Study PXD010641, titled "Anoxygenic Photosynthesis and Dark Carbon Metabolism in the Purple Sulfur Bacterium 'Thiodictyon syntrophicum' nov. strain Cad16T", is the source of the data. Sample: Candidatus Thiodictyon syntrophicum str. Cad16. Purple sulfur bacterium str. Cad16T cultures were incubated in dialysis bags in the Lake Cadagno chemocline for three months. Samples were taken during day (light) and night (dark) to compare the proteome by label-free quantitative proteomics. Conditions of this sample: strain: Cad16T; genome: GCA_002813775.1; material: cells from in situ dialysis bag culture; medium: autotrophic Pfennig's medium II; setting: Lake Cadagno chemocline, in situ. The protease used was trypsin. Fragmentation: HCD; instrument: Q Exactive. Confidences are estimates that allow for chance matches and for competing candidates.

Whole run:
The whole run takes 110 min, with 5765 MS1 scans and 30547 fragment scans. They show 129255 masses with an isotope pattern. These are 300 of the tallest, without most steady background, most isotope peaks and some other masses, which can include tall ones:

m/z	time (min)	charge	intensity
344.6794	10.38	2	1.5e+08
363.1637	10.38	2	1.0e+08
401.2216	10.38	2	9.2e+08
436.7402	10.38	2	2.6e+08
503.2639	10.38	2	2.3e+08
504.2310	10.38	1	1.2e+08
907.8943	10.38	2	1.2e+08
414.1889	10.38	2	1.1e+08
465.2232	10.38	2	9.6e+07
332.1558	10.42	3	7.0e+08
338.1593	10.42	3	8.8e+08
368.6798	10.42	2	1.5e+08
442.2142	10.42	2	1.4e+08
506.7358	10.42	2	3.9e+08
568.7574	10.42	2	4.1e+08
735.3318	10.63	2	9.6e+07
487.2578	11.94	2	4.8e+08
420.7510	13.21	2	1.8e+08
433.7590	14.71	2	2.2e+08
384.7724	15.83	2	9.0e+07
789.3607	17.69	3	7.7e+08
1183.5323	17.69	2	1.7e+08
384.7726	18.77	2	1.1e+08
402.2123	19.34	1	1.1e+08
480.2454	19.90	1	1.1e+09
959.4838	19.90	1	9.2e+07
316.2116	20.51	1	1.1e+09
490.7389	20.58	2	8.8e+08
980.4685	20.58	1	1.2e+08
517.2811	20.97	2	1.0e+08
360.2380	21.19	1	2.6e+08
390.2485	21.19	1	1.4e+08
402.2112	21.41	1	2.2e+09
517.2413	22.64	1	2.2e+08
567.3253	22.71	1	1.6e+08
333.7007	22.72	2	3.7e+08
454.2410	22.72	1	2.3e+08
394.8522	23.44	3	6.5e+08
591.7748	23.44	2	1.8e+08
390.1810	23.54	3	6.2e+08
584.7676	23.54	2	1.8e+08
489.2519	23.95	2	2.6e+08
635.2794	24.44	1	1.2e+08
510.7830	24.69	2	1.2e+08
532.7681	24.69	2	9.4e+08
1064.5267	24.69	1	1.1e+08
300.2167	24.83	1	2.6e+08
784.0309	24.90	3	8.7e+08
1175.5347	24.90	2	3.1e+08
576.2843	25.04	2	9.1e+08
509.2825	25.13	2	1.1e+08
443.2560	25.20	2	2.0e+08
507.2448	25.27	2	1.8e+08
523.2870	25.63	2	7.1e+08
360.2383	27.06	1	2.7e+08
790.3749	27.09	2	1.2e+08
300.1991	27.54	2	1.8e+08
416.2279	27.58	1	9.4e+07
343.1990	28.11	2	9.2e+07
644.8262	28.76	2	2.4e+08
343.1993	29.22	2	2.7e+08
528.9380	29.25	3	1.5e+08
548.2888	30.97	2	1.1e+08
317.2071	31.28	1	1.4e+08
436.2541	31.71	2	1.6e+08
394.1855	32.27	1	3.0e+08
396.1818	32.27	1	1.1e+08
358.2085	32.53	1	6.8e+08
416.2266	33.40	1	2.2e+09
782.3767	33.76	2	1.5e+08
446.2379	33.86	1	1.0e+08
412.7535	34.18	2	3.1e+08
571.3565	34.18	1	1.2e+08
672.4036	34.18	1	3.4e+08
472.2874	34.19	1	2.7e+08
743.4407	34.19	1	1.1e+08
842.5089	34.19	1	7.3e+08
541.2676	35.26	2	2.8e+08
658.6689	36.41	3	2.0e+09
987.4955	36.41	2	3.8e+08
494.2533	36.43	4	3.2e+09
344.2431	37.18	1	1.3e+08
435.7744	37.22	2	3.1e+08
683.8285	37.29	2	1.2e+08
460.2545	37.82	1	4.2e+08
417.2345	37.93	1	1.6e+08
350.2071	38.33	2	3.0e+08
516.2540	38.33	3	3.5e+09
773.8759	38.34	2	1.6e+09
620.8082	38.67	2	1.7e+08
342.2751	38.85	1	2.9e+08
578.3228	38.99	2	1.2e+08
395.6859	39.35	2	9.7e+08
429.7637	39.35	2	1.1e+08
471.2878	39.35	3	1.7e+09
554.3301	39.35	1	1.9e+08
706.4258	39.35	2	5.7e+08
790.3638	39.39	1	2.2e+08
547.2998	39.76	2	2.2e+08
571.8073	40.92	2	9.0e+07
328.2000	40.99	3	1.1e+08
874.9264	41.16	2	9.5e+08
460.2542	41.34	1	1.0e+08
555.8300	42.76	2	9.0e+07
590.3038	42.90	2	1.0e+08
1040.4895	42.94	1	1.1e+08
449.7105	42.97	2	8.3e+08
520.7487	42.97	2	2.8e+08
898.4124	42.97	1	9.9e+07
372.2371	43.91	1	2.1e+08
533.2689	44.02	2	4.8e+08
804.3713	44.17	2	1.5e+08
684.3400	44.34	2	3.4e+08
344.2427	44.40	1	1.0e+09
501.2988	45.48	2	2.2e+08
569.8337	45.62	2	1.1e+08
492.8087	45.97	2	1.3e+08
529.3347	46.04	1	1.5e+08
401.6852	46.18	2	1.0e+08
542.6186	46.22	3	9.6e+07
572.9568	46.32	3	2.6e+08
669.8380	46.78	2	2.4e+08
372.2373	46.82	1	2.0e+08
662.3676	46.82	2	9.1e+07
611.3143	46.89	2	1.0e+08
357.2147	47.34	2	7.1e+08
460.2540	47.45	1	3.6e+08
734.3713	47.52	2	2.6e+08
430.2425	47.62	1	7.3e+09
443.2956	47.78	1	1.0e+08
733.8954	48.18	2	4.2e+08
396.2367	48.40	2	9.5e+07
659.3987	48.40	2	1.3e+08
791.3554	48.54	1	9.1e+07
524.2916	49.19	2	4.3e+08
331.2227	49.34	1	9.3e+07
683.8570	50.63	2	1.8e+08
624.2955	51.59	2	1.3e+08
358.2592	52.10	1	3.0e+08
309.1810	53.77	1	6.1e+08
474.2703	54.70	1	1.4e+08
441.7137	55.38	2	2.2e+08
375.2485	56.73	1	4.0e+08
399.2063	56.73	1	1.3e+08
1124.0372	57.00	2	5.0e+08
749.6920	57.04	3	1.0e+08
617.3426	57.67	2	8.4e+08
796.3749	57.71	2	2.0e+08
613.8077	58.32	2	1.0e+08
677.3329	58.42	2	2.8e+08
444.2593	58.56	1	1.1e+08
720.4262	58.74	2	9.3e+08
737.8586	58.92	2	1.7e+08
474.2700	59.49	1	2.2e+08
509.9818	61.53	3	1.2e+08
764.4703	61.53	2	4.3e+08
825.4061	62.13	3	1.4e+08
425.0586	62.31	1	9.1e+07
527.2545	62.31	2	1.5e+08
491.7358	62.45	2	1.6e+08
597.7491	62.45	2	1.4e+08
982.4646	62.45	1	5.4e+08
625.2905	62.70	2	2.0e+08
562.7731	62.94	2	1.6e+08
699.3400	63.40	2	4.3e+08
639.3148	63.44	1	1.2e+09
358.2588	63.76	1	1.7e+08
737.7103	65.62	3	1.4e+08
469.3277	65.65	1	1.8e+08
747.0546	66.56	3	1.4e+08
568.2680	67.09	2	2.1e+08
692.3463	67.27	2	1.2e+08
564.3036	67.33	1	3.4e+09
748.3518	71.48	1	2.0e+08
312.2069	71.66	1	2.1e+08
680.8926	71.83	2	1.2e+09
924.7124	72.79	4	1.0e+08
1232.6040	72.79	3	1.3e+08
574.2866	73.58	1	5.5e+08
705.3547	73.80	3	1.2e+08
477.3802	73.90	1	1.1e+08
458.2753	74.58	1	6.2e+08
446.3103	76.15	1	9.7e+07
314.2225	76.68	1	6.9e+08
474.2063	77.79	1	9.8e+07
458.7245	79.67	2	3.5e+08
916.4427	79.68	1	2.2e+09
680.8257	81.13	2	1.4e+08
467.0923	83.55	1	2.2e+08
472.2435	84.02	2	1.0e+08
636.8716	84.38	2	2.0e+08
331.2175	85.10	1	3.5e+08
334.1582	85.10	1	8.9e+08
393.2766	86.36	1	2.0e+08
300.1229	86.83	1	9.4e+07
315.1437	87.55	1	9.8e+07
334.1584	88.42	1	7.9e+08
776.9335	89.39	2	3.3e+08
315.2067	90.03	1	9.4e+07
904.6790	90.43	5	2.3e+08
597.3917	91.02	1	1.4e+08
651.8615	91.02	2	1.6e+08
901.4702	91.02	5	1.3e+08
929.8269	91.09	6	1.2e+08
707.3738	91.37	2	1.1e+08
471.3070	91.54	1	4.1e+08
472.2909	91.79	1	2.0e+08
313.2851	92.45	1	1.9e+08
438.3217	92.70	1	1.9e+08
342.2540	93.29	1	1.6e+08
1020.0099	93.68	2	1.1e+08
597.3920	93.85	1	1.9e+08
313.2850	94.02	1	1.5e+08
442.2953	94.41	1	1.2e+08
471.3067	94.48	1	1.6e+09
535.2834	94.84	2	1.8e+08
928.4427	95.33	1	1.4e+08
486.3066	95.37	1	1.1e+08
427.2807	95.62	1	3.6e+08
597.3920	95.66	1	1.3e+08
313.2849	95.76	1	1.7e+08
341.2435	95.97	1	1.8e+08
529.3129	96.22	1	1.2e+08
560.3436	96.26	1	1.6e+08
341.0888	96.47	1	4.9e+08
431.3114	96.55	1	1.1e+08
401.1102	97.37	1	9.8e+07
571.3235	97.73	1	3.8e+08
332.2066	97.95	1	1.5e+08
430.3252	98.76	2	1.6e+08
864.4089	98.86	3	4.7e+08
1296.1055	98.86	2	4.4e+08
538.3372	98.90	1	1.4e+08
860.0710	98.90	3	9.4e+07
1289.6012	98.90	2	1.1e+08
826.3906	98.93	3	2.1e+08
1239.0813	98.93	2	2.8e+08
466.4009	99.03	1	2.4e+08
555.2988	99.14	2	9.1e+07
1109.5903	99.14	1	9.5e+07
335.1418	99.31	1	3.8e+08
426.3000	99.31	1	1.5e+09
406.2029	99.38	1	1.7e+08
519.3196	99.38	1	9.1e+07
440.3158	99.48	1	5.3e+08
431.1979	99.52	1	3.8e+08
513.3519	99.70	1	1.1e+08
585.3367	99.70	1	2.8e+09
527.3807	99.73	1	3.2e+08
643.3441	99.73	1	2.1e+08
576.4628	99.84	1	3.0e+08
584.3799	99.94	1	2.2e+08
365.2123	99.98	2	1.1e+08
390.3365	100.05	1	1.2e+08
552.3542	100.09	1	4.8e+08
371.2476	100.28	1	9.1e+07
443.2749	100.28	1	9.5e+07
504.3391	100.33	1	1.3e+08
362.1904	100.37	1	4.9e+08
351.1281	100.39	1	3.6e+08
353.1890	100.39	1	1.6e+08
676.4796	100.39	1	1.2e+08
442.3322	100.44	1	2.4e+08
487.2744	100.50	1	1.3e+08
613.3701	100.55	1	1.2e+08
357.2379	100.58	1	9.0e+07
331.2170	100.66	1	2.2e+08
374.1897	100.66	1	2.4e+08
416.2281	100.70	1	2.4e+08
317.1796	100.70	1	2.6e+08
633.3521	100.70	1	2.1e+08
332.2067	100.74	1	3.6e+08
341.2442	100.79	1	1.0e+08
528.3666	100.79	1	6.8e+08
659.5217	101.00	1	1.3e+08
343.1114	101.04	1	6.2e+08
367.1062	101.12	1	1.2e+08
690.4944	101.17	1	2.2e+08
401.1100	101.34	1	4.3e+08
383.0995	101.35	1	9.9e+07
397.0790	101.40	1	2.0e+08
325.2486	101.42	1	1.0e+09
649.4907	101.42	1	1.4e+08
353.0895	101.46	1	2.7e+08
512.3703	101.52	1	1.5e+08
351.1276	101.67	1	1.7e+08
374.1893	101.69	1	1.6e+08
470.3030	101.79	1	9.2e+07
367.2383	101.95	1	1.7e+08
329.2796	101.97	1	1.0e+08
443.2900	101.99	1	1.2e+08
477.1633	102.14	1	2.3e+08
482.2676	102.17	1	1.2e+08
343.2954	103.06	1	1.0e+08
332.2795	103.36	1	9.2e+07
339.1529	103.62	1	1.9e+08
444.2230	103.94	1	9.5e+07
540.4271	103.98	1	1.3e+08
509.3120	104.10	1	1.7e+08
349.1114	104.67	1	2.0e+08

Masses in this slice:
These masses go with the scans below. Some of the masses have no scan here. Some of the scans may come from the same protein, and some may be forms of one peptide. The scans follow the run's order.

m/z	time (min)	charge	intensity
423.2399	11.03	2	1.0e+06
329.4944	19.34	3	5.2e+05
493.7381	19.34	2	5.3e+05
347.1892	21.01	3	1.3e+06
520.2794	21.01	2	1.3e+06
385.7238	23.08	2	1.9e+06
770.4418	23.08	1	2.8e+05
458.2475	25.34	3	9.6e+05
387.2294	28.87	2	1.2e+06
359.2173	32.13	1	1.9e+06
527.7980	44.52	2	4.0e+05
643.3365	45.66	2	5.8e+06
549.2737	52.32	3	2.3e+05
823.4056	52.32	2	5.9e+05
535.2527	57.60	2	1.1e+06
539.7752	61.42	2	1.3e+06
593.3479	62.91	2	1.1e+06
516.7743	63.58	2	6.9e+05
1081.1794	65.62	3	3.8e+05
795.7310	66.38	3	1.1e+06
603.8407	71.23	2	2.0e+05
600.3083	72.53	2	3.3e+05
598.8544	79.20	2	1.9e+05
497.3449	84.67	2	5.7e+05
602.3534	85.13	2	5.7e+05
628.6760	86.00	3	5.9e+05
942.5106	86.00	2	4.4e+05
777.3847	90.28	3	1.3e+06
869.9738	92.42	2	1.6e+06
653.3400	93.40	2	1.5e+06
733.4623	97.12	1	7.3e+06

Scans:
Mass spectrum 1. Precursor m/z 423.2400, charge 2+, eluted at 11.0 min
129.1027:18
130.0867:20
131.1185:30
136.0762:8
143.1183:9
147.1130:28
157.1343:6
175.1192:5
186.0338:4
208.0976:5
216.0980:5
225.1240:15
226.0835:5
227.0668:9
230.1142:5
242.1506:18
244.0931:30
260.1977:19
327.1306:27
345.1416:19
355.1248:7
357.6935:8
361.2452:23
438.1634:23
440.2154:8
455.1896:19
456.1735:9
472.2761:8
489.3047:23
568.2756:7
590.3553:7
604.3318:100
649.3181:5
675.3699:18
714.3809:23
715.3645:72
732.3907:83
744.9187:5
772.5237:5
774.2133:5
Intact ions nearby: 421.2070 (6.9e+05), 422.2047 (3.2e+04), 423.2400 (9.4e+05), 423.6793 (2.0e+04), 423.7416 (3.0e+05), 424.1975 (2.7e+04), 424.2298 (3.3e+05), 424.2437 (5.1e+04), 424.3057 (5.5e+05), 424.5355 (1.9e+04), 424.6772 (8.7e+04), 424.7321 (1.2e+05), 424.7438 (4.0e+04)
Peak labels:
147.1130  y1+ +K
260.1977  y2+ +I
361.2452  y3+ +T
489.3047  y4+ +Q
604.3318  y5+ +D
732.3907  y6+ +Q
242.1506  b2+ +IQ
129.1027  y1-H2O+
130.0867  y1-NH3+
472.2761  y4-NH3+
714.3809  y6-H2O+
715.3645  y6-NH3+
357.6935  y6-H2O++
225.1240  b2-NH3+
568.2756  b5-H2O+
216.0980  internal QD-CO
230.1142  internal QT
244.0931  internal QD
327.1306  internal DQT-H2O
345.1416  internal DQT
Best candidate: IQDQTIK (firm)
Source protein: ATP-dependent zinc metalloprotease FtsH (hflB, A0A2K8UGN2, Candidatus Thiodictyon)

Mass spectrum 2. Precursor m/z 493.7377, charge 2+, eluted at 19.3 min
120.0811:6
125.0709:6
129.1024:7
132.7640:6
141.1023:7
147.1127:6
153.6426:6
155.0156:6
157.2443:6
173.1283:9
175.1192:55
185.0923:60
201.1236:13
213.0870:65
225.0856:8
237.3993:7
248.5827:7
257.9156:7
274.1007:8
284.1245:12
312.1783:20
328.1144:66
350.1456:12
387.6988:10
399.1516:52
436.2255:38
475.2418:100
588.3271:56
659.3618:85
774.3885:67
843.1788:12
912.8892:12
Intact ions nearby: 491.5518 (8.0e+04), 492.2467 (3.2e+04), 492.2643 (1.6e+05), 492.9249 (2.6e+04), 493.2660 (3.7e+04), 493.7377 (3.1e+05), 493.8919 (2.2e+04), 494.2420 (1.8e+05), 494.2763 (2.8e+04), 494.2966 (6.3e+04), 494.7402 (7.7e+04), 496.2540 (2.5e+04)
Peak labels:
175.1192  y1+ +R
312.1783  y2+ +H
475.2418  y3+ +Y
588.3271  y4+ +I
659.3618  y5+ +A
774.3885  y6+ +D
387.6988  y6++
436.2255  y7++ +P
213.0870  b2+ +DP
328.1144  b3+ +D
399.1516  b4+ +A
185.0923  a2+
284.1245  internal PDA
Best candidate: DPDAIYHR (firm)
Source protein: Phosphoribosyl-AMP cyclohydrolase (hisI, A0A2K8U5K6, Candidatus Thiodictyon)

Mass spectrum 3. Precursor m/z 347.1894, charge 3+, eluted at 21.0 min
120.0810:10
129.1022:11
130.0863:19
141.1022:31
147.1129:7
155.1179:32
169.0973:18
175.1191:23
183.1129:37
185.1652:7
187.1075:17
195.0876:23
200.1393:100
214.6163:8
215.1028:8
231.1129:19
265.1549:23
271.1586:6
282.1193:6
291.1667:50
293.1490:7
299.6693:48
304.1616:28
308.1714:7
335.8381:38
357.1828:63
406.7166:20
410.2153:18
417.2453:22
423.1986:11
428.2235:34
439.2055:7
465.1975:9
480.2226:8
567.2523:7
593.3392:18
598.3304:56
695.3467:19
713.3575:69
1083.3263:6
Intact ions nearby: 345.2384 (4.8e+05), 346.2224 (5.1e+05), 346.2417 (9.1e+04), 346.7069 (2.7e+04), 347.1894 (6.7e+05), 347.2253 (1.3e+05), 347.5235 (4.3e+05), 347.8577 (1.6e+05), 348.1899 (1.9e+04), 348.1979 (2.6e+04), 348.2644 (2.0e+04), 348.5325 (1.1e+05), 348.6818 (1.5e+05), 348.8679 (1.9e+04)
Peak labels:
147.1129  y1+ +K
291.1667  y3+ +GS
428.2235  y4+ +H
214.6163  y4++
271.1586  y5++ +L
598.3304  y6+ +G
299.6693  y6++
713.3575  y7+ +D
357.1828  y7++
406.7166  y8++ +V
129.1022  y1-H2O+
130.0863  y1-NH3+
410.2153  y4-H2O+
695.3467  y7-H2O+
200.1393  a2+
187.1075  internal VD-CO
195.0876  internal HG
215.1028  internal VD
282.1193  internal HGS
308.1714  internal GLH
423.1986  internal DGLH
Best candidate: NIVDGLHGSK (firm)
Source protein: DUF3611 family protein (THSYN_14785, A0A2K8U908, Candidatus Thiodictyon)

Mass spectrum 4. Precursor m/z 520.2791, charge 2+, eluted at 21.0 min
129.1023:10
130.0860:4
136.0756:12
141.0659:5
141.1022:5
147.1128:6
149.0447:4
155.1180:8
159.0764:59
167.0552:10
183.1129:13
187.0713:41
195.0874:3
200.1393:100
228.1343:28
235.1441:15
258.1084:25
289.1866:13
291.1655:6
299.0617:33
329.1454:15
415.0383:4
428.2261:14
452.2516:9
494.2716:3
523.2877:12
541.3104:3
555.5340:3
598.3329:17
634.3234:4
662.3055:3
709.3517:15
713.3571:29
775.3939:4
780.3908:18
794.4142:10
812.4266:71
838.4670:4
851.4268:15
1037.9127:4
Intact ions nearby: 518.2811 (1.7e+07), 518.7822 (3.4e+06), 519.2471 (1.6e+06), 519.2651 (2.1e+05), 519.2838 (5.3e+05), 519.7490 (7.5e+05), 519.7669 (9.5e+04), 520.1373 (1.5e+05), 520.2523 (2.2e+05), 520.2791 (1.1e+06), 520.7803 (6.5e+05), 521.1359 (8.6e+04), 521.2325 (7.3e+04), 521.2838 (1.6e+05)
Same neutral mass as scan 3, in a different charge state and at about the same time. Shared peaks include that scan's y1+, y3+, y4+, y6+ and y7+.
Peak labels:
147.1128  y1+ +K
291.1655  y3+ +GS
428.2261  y4+ +H
541.3104  y5+ +L
598.3329  y6+ +G
713.3571  y7+ +D
812.4266  y8+ +V
228.1343  b2+ +NI
129.1023  y1-H2O+
130.0860  y1-NH3+
794.4142  y8-H2O+
200.1393  a2+
195.0874  internal HG
Best candidate: NIVDGLHGSK (firm)
Source protein: DUF3611 family protein (THSYN_14785, A0A2K8U908, Candidatus Thiodictyon)

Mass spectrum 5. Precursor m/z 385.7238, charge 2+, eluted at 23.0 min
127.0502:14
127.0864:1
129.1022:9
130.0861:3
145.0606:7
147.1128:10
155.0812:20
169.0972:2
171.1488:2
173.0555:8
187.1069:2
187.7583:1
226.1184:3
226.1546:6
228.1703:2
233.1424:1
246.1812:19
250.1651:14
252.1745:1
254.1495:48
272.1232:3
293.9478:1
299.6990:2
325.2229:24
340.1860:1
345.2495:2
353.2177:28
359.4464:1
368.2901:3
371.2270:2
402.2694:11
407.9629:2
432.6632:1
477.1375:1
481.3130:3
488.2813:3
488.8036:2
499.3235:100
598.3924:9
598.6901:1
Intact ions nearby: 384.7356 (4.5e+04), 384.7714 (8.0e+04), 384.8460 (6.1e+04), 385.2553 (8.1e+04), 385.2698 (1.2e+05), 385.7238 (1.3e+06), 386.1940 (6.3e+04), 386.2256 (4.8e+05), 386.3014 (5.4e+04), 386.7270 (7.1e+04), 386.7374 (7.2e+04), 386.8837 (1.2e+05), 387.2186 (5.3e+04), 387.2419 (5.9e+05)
Peak labels:
147.1128  y1+ +K
246.1812  y2+ +V
345.2495  y3+ +V
402.2694  y4+ +G
499.3235  y5+ +P
250.1651  y5++
598.3924  y6+ +V
299.6990  y6++
173.0555  b2+ +GD
272.1232  b3+ +V
129.1022  y1-H2O+
130.0861  y1-NH3+
228.1703  y2-H2O+
145.0606  a2+
127.0864  internal PG-CO
155.0812  internal PG
254.1495  internal VPG
353.2177  internal VPGV
Best candidate: GDVPGVVK (firm)
Source protein: Small ribosomal subunit protein uS14 (rpsN, A0A2K8UDI6, Candidatus Thiodictyon)

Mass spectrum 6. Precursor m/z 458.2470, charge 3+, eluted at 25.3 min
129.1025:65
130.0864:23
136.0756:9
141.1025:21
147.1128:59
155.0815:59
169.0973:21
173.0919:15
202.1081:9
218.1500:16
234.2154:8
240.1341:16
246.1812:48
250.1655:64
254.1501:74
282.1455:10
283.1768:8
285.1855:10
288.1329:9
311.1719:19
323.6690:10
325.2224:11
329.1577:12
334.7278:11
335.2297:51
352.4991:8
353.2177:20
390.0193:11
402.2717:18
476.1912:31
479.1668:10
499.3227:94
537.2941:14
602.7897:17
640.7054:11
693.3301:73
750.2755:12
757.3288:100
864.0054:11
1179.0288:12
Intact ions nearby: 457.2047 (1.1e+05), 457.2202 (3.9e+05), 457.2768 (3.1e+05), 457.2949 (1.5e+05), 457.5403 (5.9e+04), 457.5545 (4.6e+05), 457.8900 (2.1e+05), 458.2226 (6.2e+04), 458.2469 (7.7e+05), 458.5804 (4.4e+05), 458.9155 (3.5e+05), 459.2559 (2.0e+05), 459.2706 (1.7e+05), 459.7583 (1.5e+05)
Compared with scan 5, this peptide measures about 602.29 Da heavier. Shared peaks include scan 5's y1+, y2+, y4+, y5+ and y5++.
Peak labels:
147.1128  y1+ +K
246.1812  y2+ +V
402.2717  y4+ +GV
499.3227  y5+ +P
250.1655  y5++
537.2941  y10++
129.1025  y1-H2O+
130.0864  y1-NH3+
282.1455  b3-H2O+
757.3288  b7-H2O+
173.0919  a2+
155.0815  internal PG
254.1501  internal VPG
329.1577  internal RGD
353.2177  internal VPGV
476.1912  internal M(ox)RGD
Best candidate: EAVM(ox)RGDVPGVVK (good)
Source protein: Small ribosomal subunit protein uS14 (rpsN, A0A2K8UDI6, Candidatus Thiodictyon)

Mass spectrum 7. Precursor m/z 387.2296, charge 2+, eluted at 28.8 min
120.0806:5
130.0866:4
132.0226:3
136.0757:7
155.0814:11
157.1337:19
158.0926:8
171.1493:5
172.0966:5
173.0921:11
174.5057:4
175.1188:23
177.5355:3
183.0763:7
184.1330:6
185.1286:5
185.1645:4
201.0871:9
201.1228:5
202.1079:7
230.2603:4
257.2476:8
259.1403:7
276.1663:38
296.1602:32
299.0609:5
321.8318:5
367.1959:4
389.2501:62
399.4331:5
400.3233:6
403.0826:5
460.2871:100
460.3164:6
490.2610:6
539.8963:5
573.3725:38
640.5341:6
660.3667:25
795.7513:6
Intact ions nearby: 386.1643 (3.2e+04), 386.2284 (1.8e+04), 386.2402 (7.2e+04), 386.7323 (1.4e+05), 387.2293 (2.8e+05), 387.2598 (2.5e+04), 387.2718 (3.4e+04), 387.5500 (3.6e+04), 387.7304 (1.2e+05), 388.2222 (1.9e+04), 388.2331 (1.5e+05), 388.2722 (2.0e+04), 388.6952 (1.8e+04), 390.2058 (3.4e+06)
Peak labels:
175.1188  y1+ +R
276.1663  y2+ +T
389.2501  y3+ +L
460.2871  y4+ +A
573.3725  y5+ +L
201.0871  b2+ +EA
158.0926  y1-NH3+
259.1403  y2-NH3+
183.0763  b2-H2O+
296.1602  b3-H2O+
367.1959  b4-H2O+
173.0921  a2+
157.1337  internal AL-CO
185.1286  internal AL
Best candidate: EALALTR (fair); EAIALTR (speculative)
Source protein: Phosphoribosyl-AMP cyclohydrolase (hisI, A0A2K8U5K6, Candidatus Thiodictyon)

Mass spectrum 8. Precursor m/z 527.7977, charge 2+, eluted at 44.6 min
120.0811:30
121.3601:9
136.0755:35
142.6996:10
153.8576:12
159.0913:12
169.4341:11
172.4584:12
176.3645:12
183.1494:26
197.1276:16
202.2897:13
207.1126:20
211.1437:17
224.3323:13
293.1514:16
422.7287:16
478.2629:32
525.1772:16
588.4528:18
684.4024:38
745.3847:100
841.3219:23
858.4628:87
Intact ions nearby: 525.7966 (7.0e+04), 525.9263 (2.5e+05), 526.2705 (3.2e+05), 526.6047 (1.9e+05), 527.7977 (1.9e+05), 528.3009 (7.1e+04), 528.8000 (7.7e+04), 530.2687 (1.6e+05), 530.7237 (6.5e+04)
Peak labels:
745.3847  y7+
858.4628  y8+ +L
478.2629  y9++ +P
197.1276  b2+ +VP
Best candidate: VPLADDVVAR (fair)
Source protein: ATP-dependent zinc metalloprotease FtsH (hflB, A0A2K8UGN2, Candidatus Thiodictyon), if the peptide is right

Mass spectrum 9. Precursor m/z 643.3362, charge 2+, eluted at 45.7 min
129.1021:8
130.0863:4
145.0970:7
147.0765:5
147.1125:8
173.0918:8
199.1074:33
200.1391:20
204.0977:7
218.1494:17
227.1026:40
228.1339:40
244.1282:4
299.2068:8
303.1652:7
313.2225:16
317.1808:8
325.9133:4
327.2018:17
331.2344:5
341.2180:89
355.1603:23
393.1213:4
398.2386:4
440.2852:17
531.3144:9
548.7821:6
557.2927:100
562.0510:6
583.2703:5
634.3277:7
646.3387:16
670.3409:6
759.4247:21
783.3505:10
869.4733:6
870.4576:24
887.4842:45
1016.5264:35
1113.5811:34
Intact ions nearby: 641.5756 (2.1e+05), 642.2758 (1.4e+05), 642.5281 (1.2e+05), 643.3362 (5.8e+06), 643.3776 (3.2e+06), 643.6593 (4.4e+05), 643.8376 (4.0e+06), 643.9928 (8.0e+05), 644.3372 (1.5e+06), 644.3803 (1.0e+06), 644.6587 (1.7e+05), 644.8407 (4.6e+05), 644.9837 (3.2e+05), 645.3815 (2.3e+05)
Peak labels:
147.1125  y1+ +K
218.1494  y2+ +A
331.2344  y3+ +L
531.3144  y5+ +EA
646.3387  y6+ +D
759.4247  y7+ +L
887.4842  y8+ +Q
1016.5264  y9+ +E
1113.5811  y10+ +P
557.2927  y10++
173.0918  b2+ +AT
129.1021  y1-H2O+
130.0863  y1-NH3+
200.1391  y2-H2O+
313.2225  y3-H2O+
869.4733  y8-H2O+
870.4576  y8-NH3+
548.7821  y10-NH3++
145.0970  a2+
634.3277  parent-H2O++
199.1074  internal TP
227.1026  internal PE
355.1603  internal PEQ
583.2703  internal PEQLD
Best candidate: ATPEQLDEALAK (firm)
Source protein: Small ribosomal subunit protein uS14 (rpsN, A0A2K8UDI6, Candidatus Thiodictyon)

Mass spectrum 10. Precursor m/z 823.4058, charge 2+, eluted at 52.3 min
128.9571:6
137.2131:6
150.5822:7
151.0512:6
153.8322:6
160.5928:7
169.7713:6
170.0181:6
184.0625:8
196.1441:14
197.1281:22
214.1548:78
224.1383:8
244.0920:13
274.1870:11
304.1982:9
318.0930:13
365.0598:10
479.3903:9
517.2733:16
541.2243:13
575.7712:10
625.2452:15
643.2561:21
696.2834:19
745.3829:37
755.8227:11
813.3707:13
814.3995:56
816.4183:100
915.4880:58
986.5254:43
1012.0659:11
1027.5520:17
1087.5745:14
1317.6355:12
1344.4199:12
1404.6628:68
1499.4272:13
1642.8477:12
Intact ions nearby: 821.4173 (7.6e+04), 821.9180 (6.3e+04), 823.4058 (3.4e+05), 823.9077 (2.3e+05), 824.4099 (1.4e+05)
Peak labels:
274.1870  y2+ +VR
517.2733  y4+ +NE
745.3829  y6+ +ID
816.4183  y7+ +A
915.4880  y8+ +V
986.5254  y9+ +A
1087.5745  y10+ +T
1317.6355  y12+ +DD
1404.6628  y13+ +S
224.1383  b2-H2O+
541.2243  b5-H2O+
643.2561  b6-NH3+
214.1548  a2+
814.3995  parent-H2O++
244.0920  internal NE
318.0930  internal SDD
Best candidate: QISDDTAVAIDNEVR (firm)
Source protein: ATP-dependent zinc metalloprotease FtsH (hflB, A0A2K8UGN2, Candidatus Thiodictyon)

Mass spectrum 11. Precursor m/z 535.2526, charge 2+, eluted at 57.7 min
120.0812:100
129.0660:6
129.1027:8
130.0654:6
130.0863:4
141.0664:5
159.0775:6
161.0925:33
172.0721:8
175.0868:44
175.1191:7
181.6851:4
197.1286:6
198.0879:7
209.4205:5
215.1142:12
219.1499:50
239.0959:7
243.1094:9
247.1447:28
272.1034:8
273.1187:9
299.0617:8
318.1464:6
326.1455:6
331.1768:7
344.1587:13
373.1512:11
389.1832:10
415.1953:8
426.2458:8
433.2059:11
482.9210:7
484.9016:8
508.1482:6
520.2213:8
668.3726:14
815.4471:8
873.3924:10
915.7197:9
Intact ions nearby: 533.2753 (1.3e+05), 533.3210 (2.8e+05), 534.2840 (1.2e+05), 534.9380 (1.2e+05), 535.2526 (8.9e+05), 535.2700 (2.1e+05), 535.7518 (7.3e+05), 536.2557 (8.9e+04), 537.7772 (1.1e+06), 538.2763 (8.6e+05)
Peak labels: -
Best candidate: not identified

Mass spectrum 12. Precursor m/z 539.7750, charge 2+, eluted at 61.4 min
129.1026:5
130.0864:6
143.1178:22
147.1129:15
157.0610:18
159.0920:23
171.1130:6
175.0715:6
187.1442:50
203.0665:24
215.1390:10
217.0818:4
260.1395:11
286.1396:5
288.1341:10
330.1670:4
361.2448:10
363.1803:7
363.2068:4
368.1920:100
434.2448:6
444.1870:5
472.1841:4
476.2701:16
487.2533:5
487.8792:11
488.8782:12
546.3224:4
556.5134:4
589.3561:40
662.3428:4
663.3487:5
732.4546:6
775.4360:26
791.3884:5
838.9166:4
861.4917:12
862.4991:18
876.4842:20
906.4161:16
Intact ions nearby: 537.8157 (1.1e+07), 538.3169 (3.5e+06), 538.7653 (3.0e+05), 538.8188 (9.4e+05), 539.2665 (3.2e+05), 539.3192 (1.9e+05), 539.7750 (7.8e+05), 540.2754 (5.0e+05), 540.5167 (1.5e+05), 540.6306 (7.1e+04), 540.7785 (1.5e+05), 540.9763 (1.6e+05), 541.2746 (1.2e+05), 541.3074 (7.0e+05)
Peak labels:
147.1129  y1+ +K
361.2448  y3+ +TI
476.2701  y4+ +D
589.3561  y5+ +L
775.4360  y6+ +W
876.4842  y7+ +T
203.0665  b2+ +SD
129.1026  y1-H2O+
130.0864  y1-NH3+
487.2533  y8-H2O++
472.1841  b4-H2O+
175.0715  a2+
330.1670  internal LDT
159.0920  Imm-W
Best candidate: SDTWLDTIK (firm)
Source protein: Phosphoribosyl-AMP cyclohydrolase (hisI, A0A2K8U5K6, Candidatus Thiodictyon)

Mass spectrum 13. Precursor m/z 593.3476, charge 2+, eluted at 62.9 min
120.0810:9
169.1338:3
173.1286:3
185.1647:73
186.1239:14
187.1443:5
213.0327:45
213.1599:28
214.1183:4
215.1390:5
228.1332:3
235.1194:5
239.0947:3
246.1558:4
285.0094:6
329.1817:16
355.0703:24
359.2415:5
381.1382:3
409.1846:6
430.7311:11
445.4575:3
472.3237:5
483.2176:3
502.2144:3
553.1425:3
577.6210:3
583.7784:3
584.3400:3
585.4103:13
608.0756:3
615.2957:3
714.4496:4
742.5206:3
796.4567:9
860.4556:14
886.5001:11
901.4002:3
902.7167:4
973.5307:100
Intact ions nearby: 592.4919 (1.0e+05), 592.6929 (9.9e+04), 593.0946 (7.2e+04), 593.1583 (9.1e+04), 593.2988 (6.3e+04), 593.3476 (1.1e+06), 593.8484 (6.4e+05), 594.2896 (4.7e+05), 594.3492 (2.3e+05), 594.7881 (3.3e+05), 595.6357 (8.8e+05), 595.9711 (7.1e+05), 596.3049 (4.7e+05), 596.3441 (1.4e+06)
Peak labels:
246.1558  y2+ +AR
359.2415  y3+ +L
472.3237  y4+ +L
585.4103  y5+ +L
714.4496  y6+ +E
886.5001  y8+ +GD
973.5307  y9+ +S
213.1599  b2+ +LV
185.1647  a2+
584.3400  parent-H2O++
Best candidate: LVSGDELLLAR (firm)
Source protein: Hydrogenase maturation factor HypA (hypA, A0A2K8UHE5, Candidatus Thiodictyon)

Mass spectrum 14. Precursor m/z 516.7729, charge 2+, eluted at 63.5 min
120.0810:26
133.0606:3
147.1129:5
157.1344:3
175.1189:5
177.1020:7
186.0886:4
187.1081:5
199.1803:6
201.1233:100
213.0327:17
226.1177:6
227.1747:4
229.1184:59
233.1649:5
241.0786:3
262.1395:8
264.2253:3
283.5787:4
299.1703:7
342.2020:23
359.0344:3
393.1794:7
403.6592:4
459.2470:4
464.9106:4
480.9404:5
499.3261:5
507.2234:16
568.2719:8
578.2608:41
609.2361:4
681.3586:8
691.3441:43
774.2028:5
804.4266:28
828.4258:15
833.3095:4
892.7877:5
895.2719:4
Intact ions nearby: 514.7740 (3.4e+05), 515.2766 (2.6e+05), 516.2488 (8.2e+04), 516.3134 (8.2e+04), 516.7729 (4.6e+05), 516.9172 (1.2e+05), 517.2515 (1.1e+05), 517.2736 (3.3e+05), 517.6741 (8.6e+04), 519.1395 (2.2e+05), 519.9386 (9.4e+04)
Peak labels:
147.1129  y1+ +K
262.1395  y2+ +D
393.1794  y3+ +M
507.2234  y4+ +N
578.2608  y5+ +A
691.3441  y6+ +L
804.4266  y7+ +L
229.1184  b2+ +DL
342.2020  b3+ +L
201.1233  a2+
186.0886  internal AN
199.1803  internal LL-CO
227.1747  internal LL
299.1703  internal LAN
Best candidate: DLLLANMDK (firm)
Source protein: ATP-dependent zinc metalloprotease FtsH (hflB, A0A2K8UGN2, Candidatus Thiodictyon)

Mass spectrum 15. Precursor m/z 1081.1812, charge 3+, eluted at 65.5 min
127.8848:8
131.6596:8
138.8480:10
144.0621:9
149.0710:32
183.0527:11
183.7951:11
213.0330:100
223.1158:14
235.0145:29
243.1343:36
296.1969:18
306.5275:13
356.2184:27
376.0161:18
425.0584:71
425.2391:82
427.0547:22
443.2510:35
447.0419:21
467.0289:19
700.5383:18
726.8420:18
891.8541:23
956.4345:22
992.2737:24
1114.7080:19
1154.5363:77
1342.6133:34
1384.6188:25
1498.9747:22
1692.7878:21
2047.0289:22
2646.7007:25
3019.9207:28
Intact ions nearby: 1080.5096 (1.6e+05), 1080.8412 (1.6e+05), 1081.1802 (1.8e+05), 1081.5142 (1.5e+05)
Peak labels:
956.4345  y9+
1154.5363  y11+ +PT
1384.6188  y13+ +TE
1342.6133  y26++
243.1343  b2+ +LE
356.2184  b3+ +L
443.2510  b4+ +S
425.2391  b4-H2O+
Best candidate: LELSIPDADRTQAEASSATEPTPDASETTHV as its M+2 isotope (tentative)
Source protein: Hydrogenase maturation factor HypA (hypA, A0A2K8UHE5, Candidatus Thiodictyon), if the peptide is right

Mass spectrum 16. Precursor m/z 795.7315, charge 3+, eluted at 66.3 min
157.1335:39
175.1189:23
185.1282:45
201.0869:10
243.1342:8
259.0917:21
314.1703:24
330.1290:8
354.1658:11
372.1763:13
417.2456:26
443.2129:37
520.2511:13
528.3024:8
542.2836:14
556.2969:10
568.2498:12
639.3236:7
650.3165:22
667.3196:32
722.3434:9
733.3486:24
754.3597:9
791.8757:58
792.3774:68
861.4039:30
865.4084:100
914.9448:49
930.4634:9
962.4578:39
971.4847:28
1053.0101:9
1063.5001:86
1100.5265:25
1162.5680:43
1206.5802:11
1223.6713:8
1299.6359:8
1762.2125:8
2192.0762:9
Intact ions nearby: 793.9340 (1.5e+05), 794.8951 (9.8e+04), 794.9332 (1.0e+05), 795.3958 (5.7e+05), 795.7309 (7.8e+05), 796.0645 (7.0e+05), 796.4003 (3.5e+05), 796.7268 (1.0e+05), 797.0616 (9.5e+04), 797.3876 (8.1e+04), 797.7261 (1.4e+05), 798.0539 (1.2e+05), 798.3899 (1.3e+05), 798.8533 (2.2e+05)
Peak labels:
175.1189  y1+ +R
417.2456  y3+ +LE
733.3486  y6+ +SND
861.4039  y8+ +GA
962.4578  y9+ +T
1063.5001  y10+ +T
1162.5680  y11+ +V
1299.6359  y12+ +H
650.3165  y12++
791.8757  y15++ +GPE
865.4084  y16++ +F
914.9448  y17++ +V
971.4847  y18++ +L
1100.5265  y20++ +EE
185.1282  b2+ +LA
314.1703  b3+ +E
443.2129  b4+ +E
556.2969  b5+ +L
754.3597  y14-H2O++
157.1335  a2+
528.3024  a5+
201.0869  internal AE
243.1342  internal EL
259.0917  internal EE
330.1290  internal AEE
354.1658  internal EEL-H2O
372.1763  internal EEL
792.3774  y15++ M+1
Best candidate: LAEELVFGPEHVTTGASNDLER as its M+1 isotope (firm)
Source protein: ATP-dependent zinc metalloprotease FtsH (hflB, A0A2K8UGN2, Candidatus Thiodictyon)

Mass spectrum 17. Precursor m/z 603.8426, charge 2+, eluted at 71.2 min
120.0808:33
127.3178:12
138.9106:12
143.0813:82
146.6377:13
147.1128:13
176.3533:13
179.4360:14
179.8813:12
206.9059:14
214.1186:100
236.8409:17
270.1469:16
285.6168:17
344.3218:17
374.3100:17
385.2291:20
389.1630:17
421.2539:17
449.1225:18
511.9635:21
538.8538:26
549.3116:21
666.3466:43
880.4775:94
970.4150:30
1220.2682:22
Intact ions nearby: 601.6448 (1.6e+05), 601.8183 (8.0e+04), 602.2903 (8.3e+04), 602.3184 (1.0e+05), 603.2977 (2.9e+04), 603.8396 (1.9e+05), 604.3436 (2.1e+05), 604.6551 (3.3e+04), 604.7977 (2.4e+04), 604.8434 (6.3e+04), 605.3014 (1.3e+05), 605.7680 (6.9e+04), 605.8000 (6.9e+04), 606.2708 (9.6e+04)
Peak labels:
147.1128  y1+ +K
666.3466  y6+
880.4775  y8+ +TL
143.0813  b2+ +AA
214.1186  b3+ +A
120.0808  Imm-F
Best candidate: AAAITLFGDSLK (good)
Source protein: Glycerol-3-phosphate acyltransferase (plsY, A0A2K8UCJ3, Candidatus Thiodictyon)

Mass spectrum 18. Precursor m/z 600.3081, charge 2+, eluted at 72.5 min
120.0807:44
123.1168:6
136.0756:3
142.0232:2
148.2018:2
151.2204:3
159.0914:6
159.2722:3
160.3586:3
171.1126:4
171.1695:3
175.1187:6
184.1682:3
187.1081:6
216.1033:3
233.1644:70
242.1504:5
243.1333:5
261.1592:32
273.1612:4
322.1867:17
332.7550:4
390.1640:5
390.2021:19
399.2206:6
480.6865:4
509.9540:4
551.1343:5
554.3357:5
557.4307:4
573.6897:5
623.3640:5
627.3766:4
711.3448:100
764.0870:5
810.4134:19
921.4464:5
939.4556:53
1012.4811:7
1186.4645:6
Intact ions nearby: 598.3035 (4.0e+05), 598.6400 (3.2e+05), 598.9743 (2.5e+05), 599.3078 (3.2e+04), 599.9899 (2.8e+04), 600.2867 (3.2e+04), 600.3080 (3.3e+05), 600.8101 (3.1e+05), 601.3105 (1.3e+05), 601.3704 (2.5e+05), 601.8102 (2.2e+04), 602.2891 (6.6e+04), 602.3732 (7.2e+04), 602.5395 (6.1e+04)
Peak labels:
175.1187  y1+ +R
322.1867  y2+ +F
711.3448  y5+ +PYE
810.4134  y6+ +V
939.4556  y7+ +E
261.1592  b2+ +FI
390.2021  b3+ +E
921.4464  y7-H2O+
233.1644  a2+
243.1333  internal IE
390.1640  internal PYE
120.0807  Imm-F
136.0756  Imm-Y
Best candidate: FIEVPYEFR (firm)
Source protein: Dolichol monophosphate mannose synthase (THSYN_19465, A0A2K8UBE7, Candidatus Thiodictyon)

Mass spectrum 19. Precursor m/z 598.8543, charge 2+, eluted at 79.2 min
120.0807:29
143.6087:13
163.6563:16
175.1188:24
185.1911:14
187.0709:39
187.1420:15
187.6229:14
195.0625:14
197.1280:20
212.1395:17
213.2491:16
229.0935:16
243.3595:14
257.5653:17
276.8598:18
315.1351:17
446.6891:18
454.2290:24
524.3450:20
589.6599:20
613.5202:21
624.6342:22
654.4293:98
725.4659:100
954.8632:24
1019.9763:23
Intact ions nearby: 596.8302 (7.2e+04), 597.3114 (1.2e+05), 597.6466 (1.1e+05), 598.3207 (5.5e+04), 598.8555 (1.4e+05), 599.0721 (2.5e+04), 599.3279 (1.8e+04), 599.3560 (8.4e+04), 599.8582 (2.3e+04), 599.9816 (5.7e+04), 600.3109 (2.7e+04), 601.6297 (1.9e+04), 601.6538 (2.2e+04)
Peak labels:
175.1188  y1+ +R
654.4293  y6+
725.4659  y7+ +A
187.0709  b2+ +DA
454.2290  b5-H2O+
197.1280  internal PV
Best candidate: DAATLAGLPVLR (good)
Source protein: Chaperone protein HscA homolog (hscA, A0A2K8UEW0, Candidatus Thiodictyon)

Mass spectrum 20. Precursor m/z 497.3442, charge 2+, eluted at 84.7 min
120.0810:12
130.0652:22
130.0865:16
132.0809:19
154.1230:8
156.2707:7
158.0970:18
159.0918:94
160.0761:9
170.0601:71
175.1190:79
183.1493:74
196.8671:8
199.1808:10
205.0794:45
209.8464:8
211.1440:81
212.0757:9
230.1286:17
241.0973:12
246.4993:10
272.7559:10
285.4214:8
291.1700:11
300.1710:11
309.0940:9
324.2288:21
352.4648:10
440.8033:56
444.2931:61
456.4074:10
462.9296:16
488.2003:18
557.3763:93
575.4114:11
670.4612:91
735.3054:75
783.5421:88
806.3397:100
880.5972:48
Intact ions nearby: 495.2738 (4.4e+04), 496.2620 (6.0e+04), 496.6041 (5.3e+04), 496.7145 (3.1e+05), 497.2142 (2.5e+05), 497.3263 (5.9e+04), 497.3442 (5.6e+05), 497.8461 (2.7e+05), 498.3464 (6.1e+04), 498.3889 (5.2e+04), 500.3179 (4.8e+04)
Peak labels:
175.1190  y1+ +R
444.2931  y4+ +GLV
557.3763  y5+ +I
670.4612  y6+ +L
783.5421  y7+ +L
880.5972  y8+ +P
440.8033  y8++
211.1440  b2+ +IP
324.2288  b3+ +L
183.1493  a2+
Best candidate: IPLLIGLVR (firm)
Source protein: ATP-dependent RNA helicase RhlB (rhlB, A0A2K8U8S2, Candidatus Thiodictyon)

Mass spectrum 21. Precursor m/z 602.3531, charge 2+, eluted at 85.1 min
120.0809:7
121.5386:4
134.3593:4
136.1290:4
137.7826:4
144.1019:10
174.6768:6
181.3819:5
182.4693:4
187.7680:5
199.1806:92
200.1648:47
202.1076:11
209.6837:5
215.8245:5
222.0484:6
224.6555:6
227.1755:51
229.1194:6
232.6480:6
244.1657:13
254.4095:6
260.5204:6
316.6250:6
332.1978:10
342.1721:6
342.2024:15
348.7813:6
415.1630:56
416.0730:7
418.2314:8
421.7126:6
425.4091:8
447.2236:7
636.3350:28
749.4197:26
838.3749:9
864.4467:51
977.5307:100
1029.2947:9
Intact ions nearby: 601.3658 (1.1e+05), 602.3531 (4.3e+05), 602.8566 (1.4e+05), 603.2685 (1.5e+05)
Peak labels:
244.1657  y2+ +PK
418.2314  y4+ +SS
636.3350  y6+ +FA
749.4197  y7+ +L
864.4467  y8+ +D
977.5307  y9+ +L
227.1755  b2+ +IL
199.1806  a2+
229.1194  internal LD
332.1978  internal LFA
342.2024  internal LLD
447.2236  internal DLFA
120.0809  Imm-F
Best candidate: ILLDLFASSPK (firm)
Source protein: Dolichol monophosphate mannose synthase (THSYN_19465, A0A2K8UBE7, Candidatus Thiodictyon)

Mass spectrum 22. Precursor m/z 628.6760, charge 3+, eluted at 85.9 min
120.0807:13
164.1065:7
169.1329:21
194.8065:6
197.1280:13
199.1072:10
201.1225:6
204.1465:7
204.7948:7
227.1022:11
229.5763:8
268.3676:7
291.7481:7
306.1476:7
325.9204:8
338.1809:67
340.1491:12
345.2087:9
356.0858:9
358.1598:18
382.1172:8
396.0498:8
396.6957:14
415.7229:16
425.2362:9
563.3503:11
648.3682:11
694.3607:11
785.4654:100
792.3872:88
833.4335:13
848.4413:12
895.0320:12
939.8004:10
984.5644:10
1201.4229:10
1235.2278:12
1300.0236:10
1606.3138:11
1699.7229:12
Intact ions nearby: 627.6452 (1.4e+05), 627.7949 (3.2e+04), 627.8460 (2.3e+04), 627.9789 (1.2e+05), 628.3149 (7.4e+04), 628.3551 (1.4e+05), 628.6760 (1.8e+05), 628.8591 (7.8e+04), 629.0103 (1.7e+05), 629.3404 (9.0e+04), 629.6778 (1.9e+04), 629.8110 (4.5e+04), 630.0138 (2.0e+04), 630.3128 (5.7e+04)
Peak labels:
338.1809  y2+ +YR
792.3872  y6+
396.6957  y6++
197.1280  b2+ +VP
563.3503  b6+
848.4413  b9-H2O+
169.1329  a2+
340.1491  internal EID-H2O
358.1598  internal EID
Best candidate: VPVAPVESSLLPEIDYR (good)
Source protein: ATP-dependent RNA helicase RhlB (rhlB, A0A2K8U8S2, Candidatus Thiodictyon)

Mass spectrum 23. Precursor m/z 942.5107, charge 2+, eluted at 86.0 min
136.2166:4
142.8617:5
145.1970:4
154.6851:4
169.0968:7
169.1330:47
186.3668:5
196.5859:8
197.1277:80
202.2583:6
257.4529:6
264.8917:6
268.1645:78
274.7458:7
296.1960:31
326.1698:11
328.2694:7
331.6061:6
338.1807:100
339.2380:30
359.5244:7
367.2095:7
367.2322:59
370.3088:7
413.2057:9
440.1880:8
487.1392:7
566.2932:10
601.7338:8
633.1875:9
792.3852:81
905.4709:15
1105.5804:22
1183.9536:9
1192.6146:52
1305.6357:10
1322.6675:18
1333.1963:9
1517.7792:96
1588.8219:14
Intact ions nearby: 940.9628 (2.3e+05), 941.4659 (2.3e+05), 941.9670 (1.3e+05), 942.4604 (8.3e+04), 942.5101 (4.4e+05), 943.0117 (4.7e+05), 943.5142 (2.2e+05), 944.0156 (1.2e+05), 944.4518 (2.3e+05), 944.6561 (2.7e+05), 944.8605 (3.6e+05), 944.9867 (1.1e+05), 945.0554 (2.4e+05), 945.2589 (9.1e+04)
Same neutral mass as scan 22, at another charge and at about the same time. Recurring here: that scan's b2+, y2+ and y6+.
Peak labels:
338.1807  y2+ +YR
566.2932  y4+ +ID
792.3852  y6+ +PE
905.4709  y7+ +L
1105.5804  y9+ +SL
1192.6146  y10+ +S
1517.7792  y13+ +PVE
1588.8219  y14+ +A
197.1277  b2+ +VP
296.1960  b3+ +V
367.2322  b4+ +A
169.1330  a2+
339.2380  a4+
169.0968  internal AP
268.1645  internal PVA
326.1698  internal PVE
Best candidate: VPVAPVESSLLPEIDYR (firm)
Source protein: ATP-dependent RNA helicase RhlB (rhlB, A0A2K8U8S2, Candidatus Thiodictyon)

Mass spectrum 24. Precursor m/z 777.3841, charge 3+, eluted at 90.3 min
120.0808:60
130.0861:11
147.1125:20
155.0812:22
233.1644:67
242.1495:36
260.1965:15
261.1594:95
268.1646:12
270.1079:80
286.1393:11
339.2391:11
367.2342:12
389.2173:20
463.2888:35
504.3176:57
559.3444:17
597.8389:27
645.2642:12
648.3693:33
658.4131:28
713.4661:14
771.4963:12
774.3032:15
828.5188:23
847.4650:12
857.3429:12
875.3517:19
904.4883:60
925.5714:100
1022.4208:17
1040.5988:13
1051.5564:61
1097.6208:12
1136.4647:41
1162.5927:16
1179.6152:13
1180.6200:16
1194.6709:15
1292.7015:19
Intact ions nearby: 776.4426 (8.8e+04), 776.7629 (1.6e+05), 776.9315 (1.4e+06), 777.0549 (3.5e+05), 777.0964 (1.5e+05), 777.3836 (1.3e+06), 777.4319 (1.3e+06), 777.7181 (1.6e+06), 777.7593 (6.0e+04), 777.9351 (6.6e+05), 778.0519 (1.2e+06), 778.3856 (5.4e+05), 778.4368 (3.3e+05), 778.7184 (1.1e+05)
Peak labels:
147.1125  y1+ +K
260.1965  y2+ +L
559.3444  y5+ +ADL
658.4131  y6+ +V
771.4963  y7+ +L
828.5188  y8+ +G
925.5714  y9+ +P
463.2888  y9++
1040.5988  y10+ +D
1097.6208  y11+ +G
1194.6709  y12+ +P
597.8389  y12++
645.2642  b6+
774.3032  b7+ +E
875.3517  b8+ +T
1022.4208  b9+ +F
1136.4647  b10+ +N
130.0861  y1-NH3+
857.3429  b8-H2O+
155.0812  internal PG
268.1646  internal PGL
270.1079  internal PGD
286.1393  internal VAD
367.2342  internal PGLV
120.0808  Imm-F
Best candidate: TDGSHFETFNPGDPGLVADLLK (firm)
Source protein: ATP-dependent zinc metalloprotease FtsH (hflB, A0A2K8UGN2, Candidatus Thiodictyon)

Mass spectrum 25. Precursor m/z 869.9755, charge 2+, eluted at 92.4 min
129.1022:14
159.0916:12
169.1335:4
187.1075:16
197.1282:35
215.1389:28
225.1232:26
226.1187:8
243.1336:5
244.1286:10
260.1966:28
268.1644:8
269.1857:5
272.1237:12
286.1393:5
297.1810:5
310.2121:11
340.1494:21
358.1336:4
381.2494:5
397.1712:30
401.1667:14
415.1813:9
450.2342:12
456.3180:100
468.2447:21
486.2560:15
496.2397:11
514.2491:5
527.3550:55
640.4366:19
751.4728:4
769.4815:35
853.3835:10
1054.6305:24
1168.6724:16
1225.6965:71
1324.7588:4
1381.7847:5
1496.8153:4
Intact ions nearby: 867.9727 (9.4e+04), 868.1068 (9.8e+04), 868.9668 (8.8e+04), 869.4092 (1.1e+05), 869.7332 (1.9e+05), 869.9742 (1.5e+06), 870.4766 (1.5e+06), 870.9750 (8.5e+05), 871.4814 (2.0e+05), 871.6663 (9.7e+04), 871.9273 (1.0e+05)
Peak labels:
260.1966  y2+ +LK
456.3180  y4+ +PV
527.3550  y5+ +A
640.4366  y6+ +I
769.4815  y7+ +E
1054.6305  y9+ +WV
1168.6724  y10+ +N
1225.6965  y11+ +G
1324.7588  y12+ +V
1381.7847  y13+ +G
1496.8153  y14+ +D
243.1336  b2+ +EL
415.1813  b4+ +DG
514.2491  b5+ +V
129.1022  y1-H2O+
751.4728  y7-H2O+
225.1232  b2-H2O+
340.1494  b3-H2O+
397.1712  b4-H2O+
496.2397  b5-H2O+
853.3835  b8-H2O+
215.1389  a2+
486.2560  a5+
169.1335  internal PV-CO
197.1282  internal PV
268.1644  internal APV
272.1237  internal DGV
286.1393  internal LDG
310.2121  internal PVL
381.2494  internal IAPV
159.0916  Imm-W
Best candidate: ELDGVGNWVEIAPVLK (firm)
Source protein: Phosphoribosyl-AMP cyclohydrolase (hisI, A0A2K8U5K6, Candidatus Thiodictyon)

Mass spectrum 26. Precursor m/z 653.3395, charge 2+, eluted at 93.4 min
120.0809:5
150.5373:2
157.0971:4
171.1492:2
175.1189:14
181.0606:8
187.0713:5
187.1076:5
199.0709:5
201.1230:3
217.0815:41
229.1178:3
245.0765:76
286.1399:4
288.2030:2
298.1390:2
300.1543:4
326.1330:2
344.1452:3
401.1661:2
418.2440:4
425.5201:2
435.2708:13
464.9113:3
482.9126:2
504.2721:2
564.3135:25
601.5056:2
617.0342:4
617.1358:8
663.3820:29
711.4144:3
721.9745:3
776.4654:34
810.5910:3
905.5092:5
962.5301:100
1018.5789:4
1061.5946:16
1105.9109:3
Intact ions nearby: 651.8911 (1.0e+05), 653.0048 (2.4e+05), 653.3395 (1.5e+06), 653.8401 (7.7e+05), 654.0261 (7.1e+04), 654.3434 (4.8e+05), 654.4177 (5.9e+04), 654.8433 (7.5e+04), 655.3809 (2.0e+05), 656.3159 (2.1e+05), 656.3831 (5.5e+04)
Peak labels:
175.1189  y1+ +R
288.2030  y2+ +L
435.2708  y3+ +F
564.3135  y4+ +E
663.3820  y5+ +V
776.4654  y6+ +L
905.5092  y7+ +E
962.5301  y8+ +G
1061.5946  y9+ +V
245.0765  b2+ +DE
344.1452  b3+ +V
401.1661  b4+ +G
418.2440  y3-NH3+
326.1330  b3-H2O+
217.0815  a2+
157.0971  internal VG
187.0713  internal GE
201.1230  internal EV-CO
229.1178  internal EV
286.1399  internal EVG
300.1543  internal GEL
120.0809  Imm-F
Best candidate: DEVGELVEFLR (firm)
Source protein: ATP-dependent zinc metalloprotease FtsH (hflB, A0A2K8UGN2, Candidatus Thiodictyon)

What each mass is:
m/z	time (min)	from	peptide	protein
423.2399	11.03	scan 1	IQDQTIK	hflB
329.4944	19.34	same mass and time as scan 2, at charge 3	DPDAIYHR	hisI
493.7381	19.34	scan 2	DPDAIYHR	hisI
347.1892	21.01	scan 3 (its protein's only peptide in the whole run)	NIVDGLHGSK	DUF3611 family protein (A0A2K8U908) (rests on one peptide)
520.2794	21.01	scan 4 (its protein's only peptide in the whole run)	NIVDGLHGSK	DUF3611 family protein (A0A2K8U908) (rests on one peptide)
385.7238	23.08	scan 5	GDVPGVVK	rpsN
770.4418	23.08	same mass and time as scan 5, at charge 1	GDVPGVVK	rpsN
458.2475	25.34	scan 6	EAVM(ox)RGDVPGVVK	rpsN
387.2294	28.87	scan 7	EALALTR (I or L uncertain)	hisI
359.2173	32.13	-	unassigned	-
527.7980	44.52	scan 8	VPLADDVVAR (uncertain)	hflB, if the peptide is right
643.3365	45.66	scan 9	ATPEQLDEALAK	rpsN
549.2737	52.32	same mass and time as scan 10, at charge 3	QISDDTAVAIDNEVR	hflB
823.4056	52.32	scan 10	QISDDTAVAIDNEVR	hflB
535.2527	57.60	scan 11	unassigned	-
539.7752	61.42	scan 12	SDTWLDTIK	hisI
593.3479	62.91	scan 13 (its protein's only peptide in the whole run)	LVSGDELLLAR	hypA (rests on one peptide)
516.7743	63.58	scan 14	DLLLANMDK	hflB
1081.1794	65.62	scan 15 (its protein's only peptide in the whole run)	LELSIPDADRTQAEASSATEPTPDASETTHV as its M+2 isotope (uncertain)	hypA, if the peptide is right (rests on one peptide)
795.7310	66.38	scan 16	LAEELVFGPEHVTTGASNDLER as its M+1 isotope	hflB
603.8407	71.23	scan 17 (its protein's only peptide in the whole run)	AAAITLFGDSLK	plsY (rests on one peptide)
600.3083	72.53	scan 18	FIEVPYEFR	Dolichol monophosphate mannose synthase (A0A2K8UBE7)
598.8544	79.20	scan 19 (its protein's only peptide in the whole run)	DAATLAGLPVLR	hscA (rests on one peptide)
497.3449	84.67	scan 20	IPLLIGLVR	rhlB
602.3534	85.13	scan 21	ILLDLFASSPK	Dolichol monophosphate mannose synthase (A0A2K8UBE7)
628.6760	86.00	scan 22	VPVAPVESSLLPEIDYR	rhlB
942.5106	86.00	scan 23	VPVAPVESSLLPEIDYR	rhlB
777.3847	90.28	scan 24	TDGSHFETFNPGDPGLVADLLK	hflB
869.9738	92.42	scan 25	ELDGVGNWVEIAPVLK	hisI
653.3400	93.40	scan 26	DEVGELVEFLR	hflB
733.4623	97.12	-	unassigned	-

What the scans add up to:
- Scans 1, 10, 14, 16, 24 and 26: 6 peptides of ATP-dependent zinc metalloprotease FtsH (hflB, A0A2K8UGN2, Candidatus Thiodictyon). These scans cover residues 55-61, 65-86, 167-177, 479-500, 541-555 and 567-575 of its 642 residues. Scan 8 may belong here too.
- Scans 2, 7, 12 and 25: 4 peptides of Phosphoribosyl-AMP cyclohydrolase (hisI, A0A2K8U5K6, Candidatus Thiodictyon). These scans cover residues 2-10, 38-44 and 107-130 of its 130 residues.
- Scans 5, 6 and 9: 3 peptides of Small ribosomal subunit protein uS14 (rpsN, A0A2K8UDI6, Candidatus Thiodictyon). These scans cover residues 36-47 and 86-98 of its 101 residues.
- Scans 18 and 21: 2 peptides of Dolichol monophosphate mannose synthase (THSYN_19465, A0A2K8UBE7, Candidatus Thiodictyon). These scans cover residues 185-195 and 199-207 of its 370 residues.
- Scans 20, 22 and 23: 2 peptides of ATP-dependent RNA helicase RhlB (rhlB, A0A2K8U8S2, Candidatus Thiodictyon). These scans cover residues 244-252 and 379-395 of its 570 residues.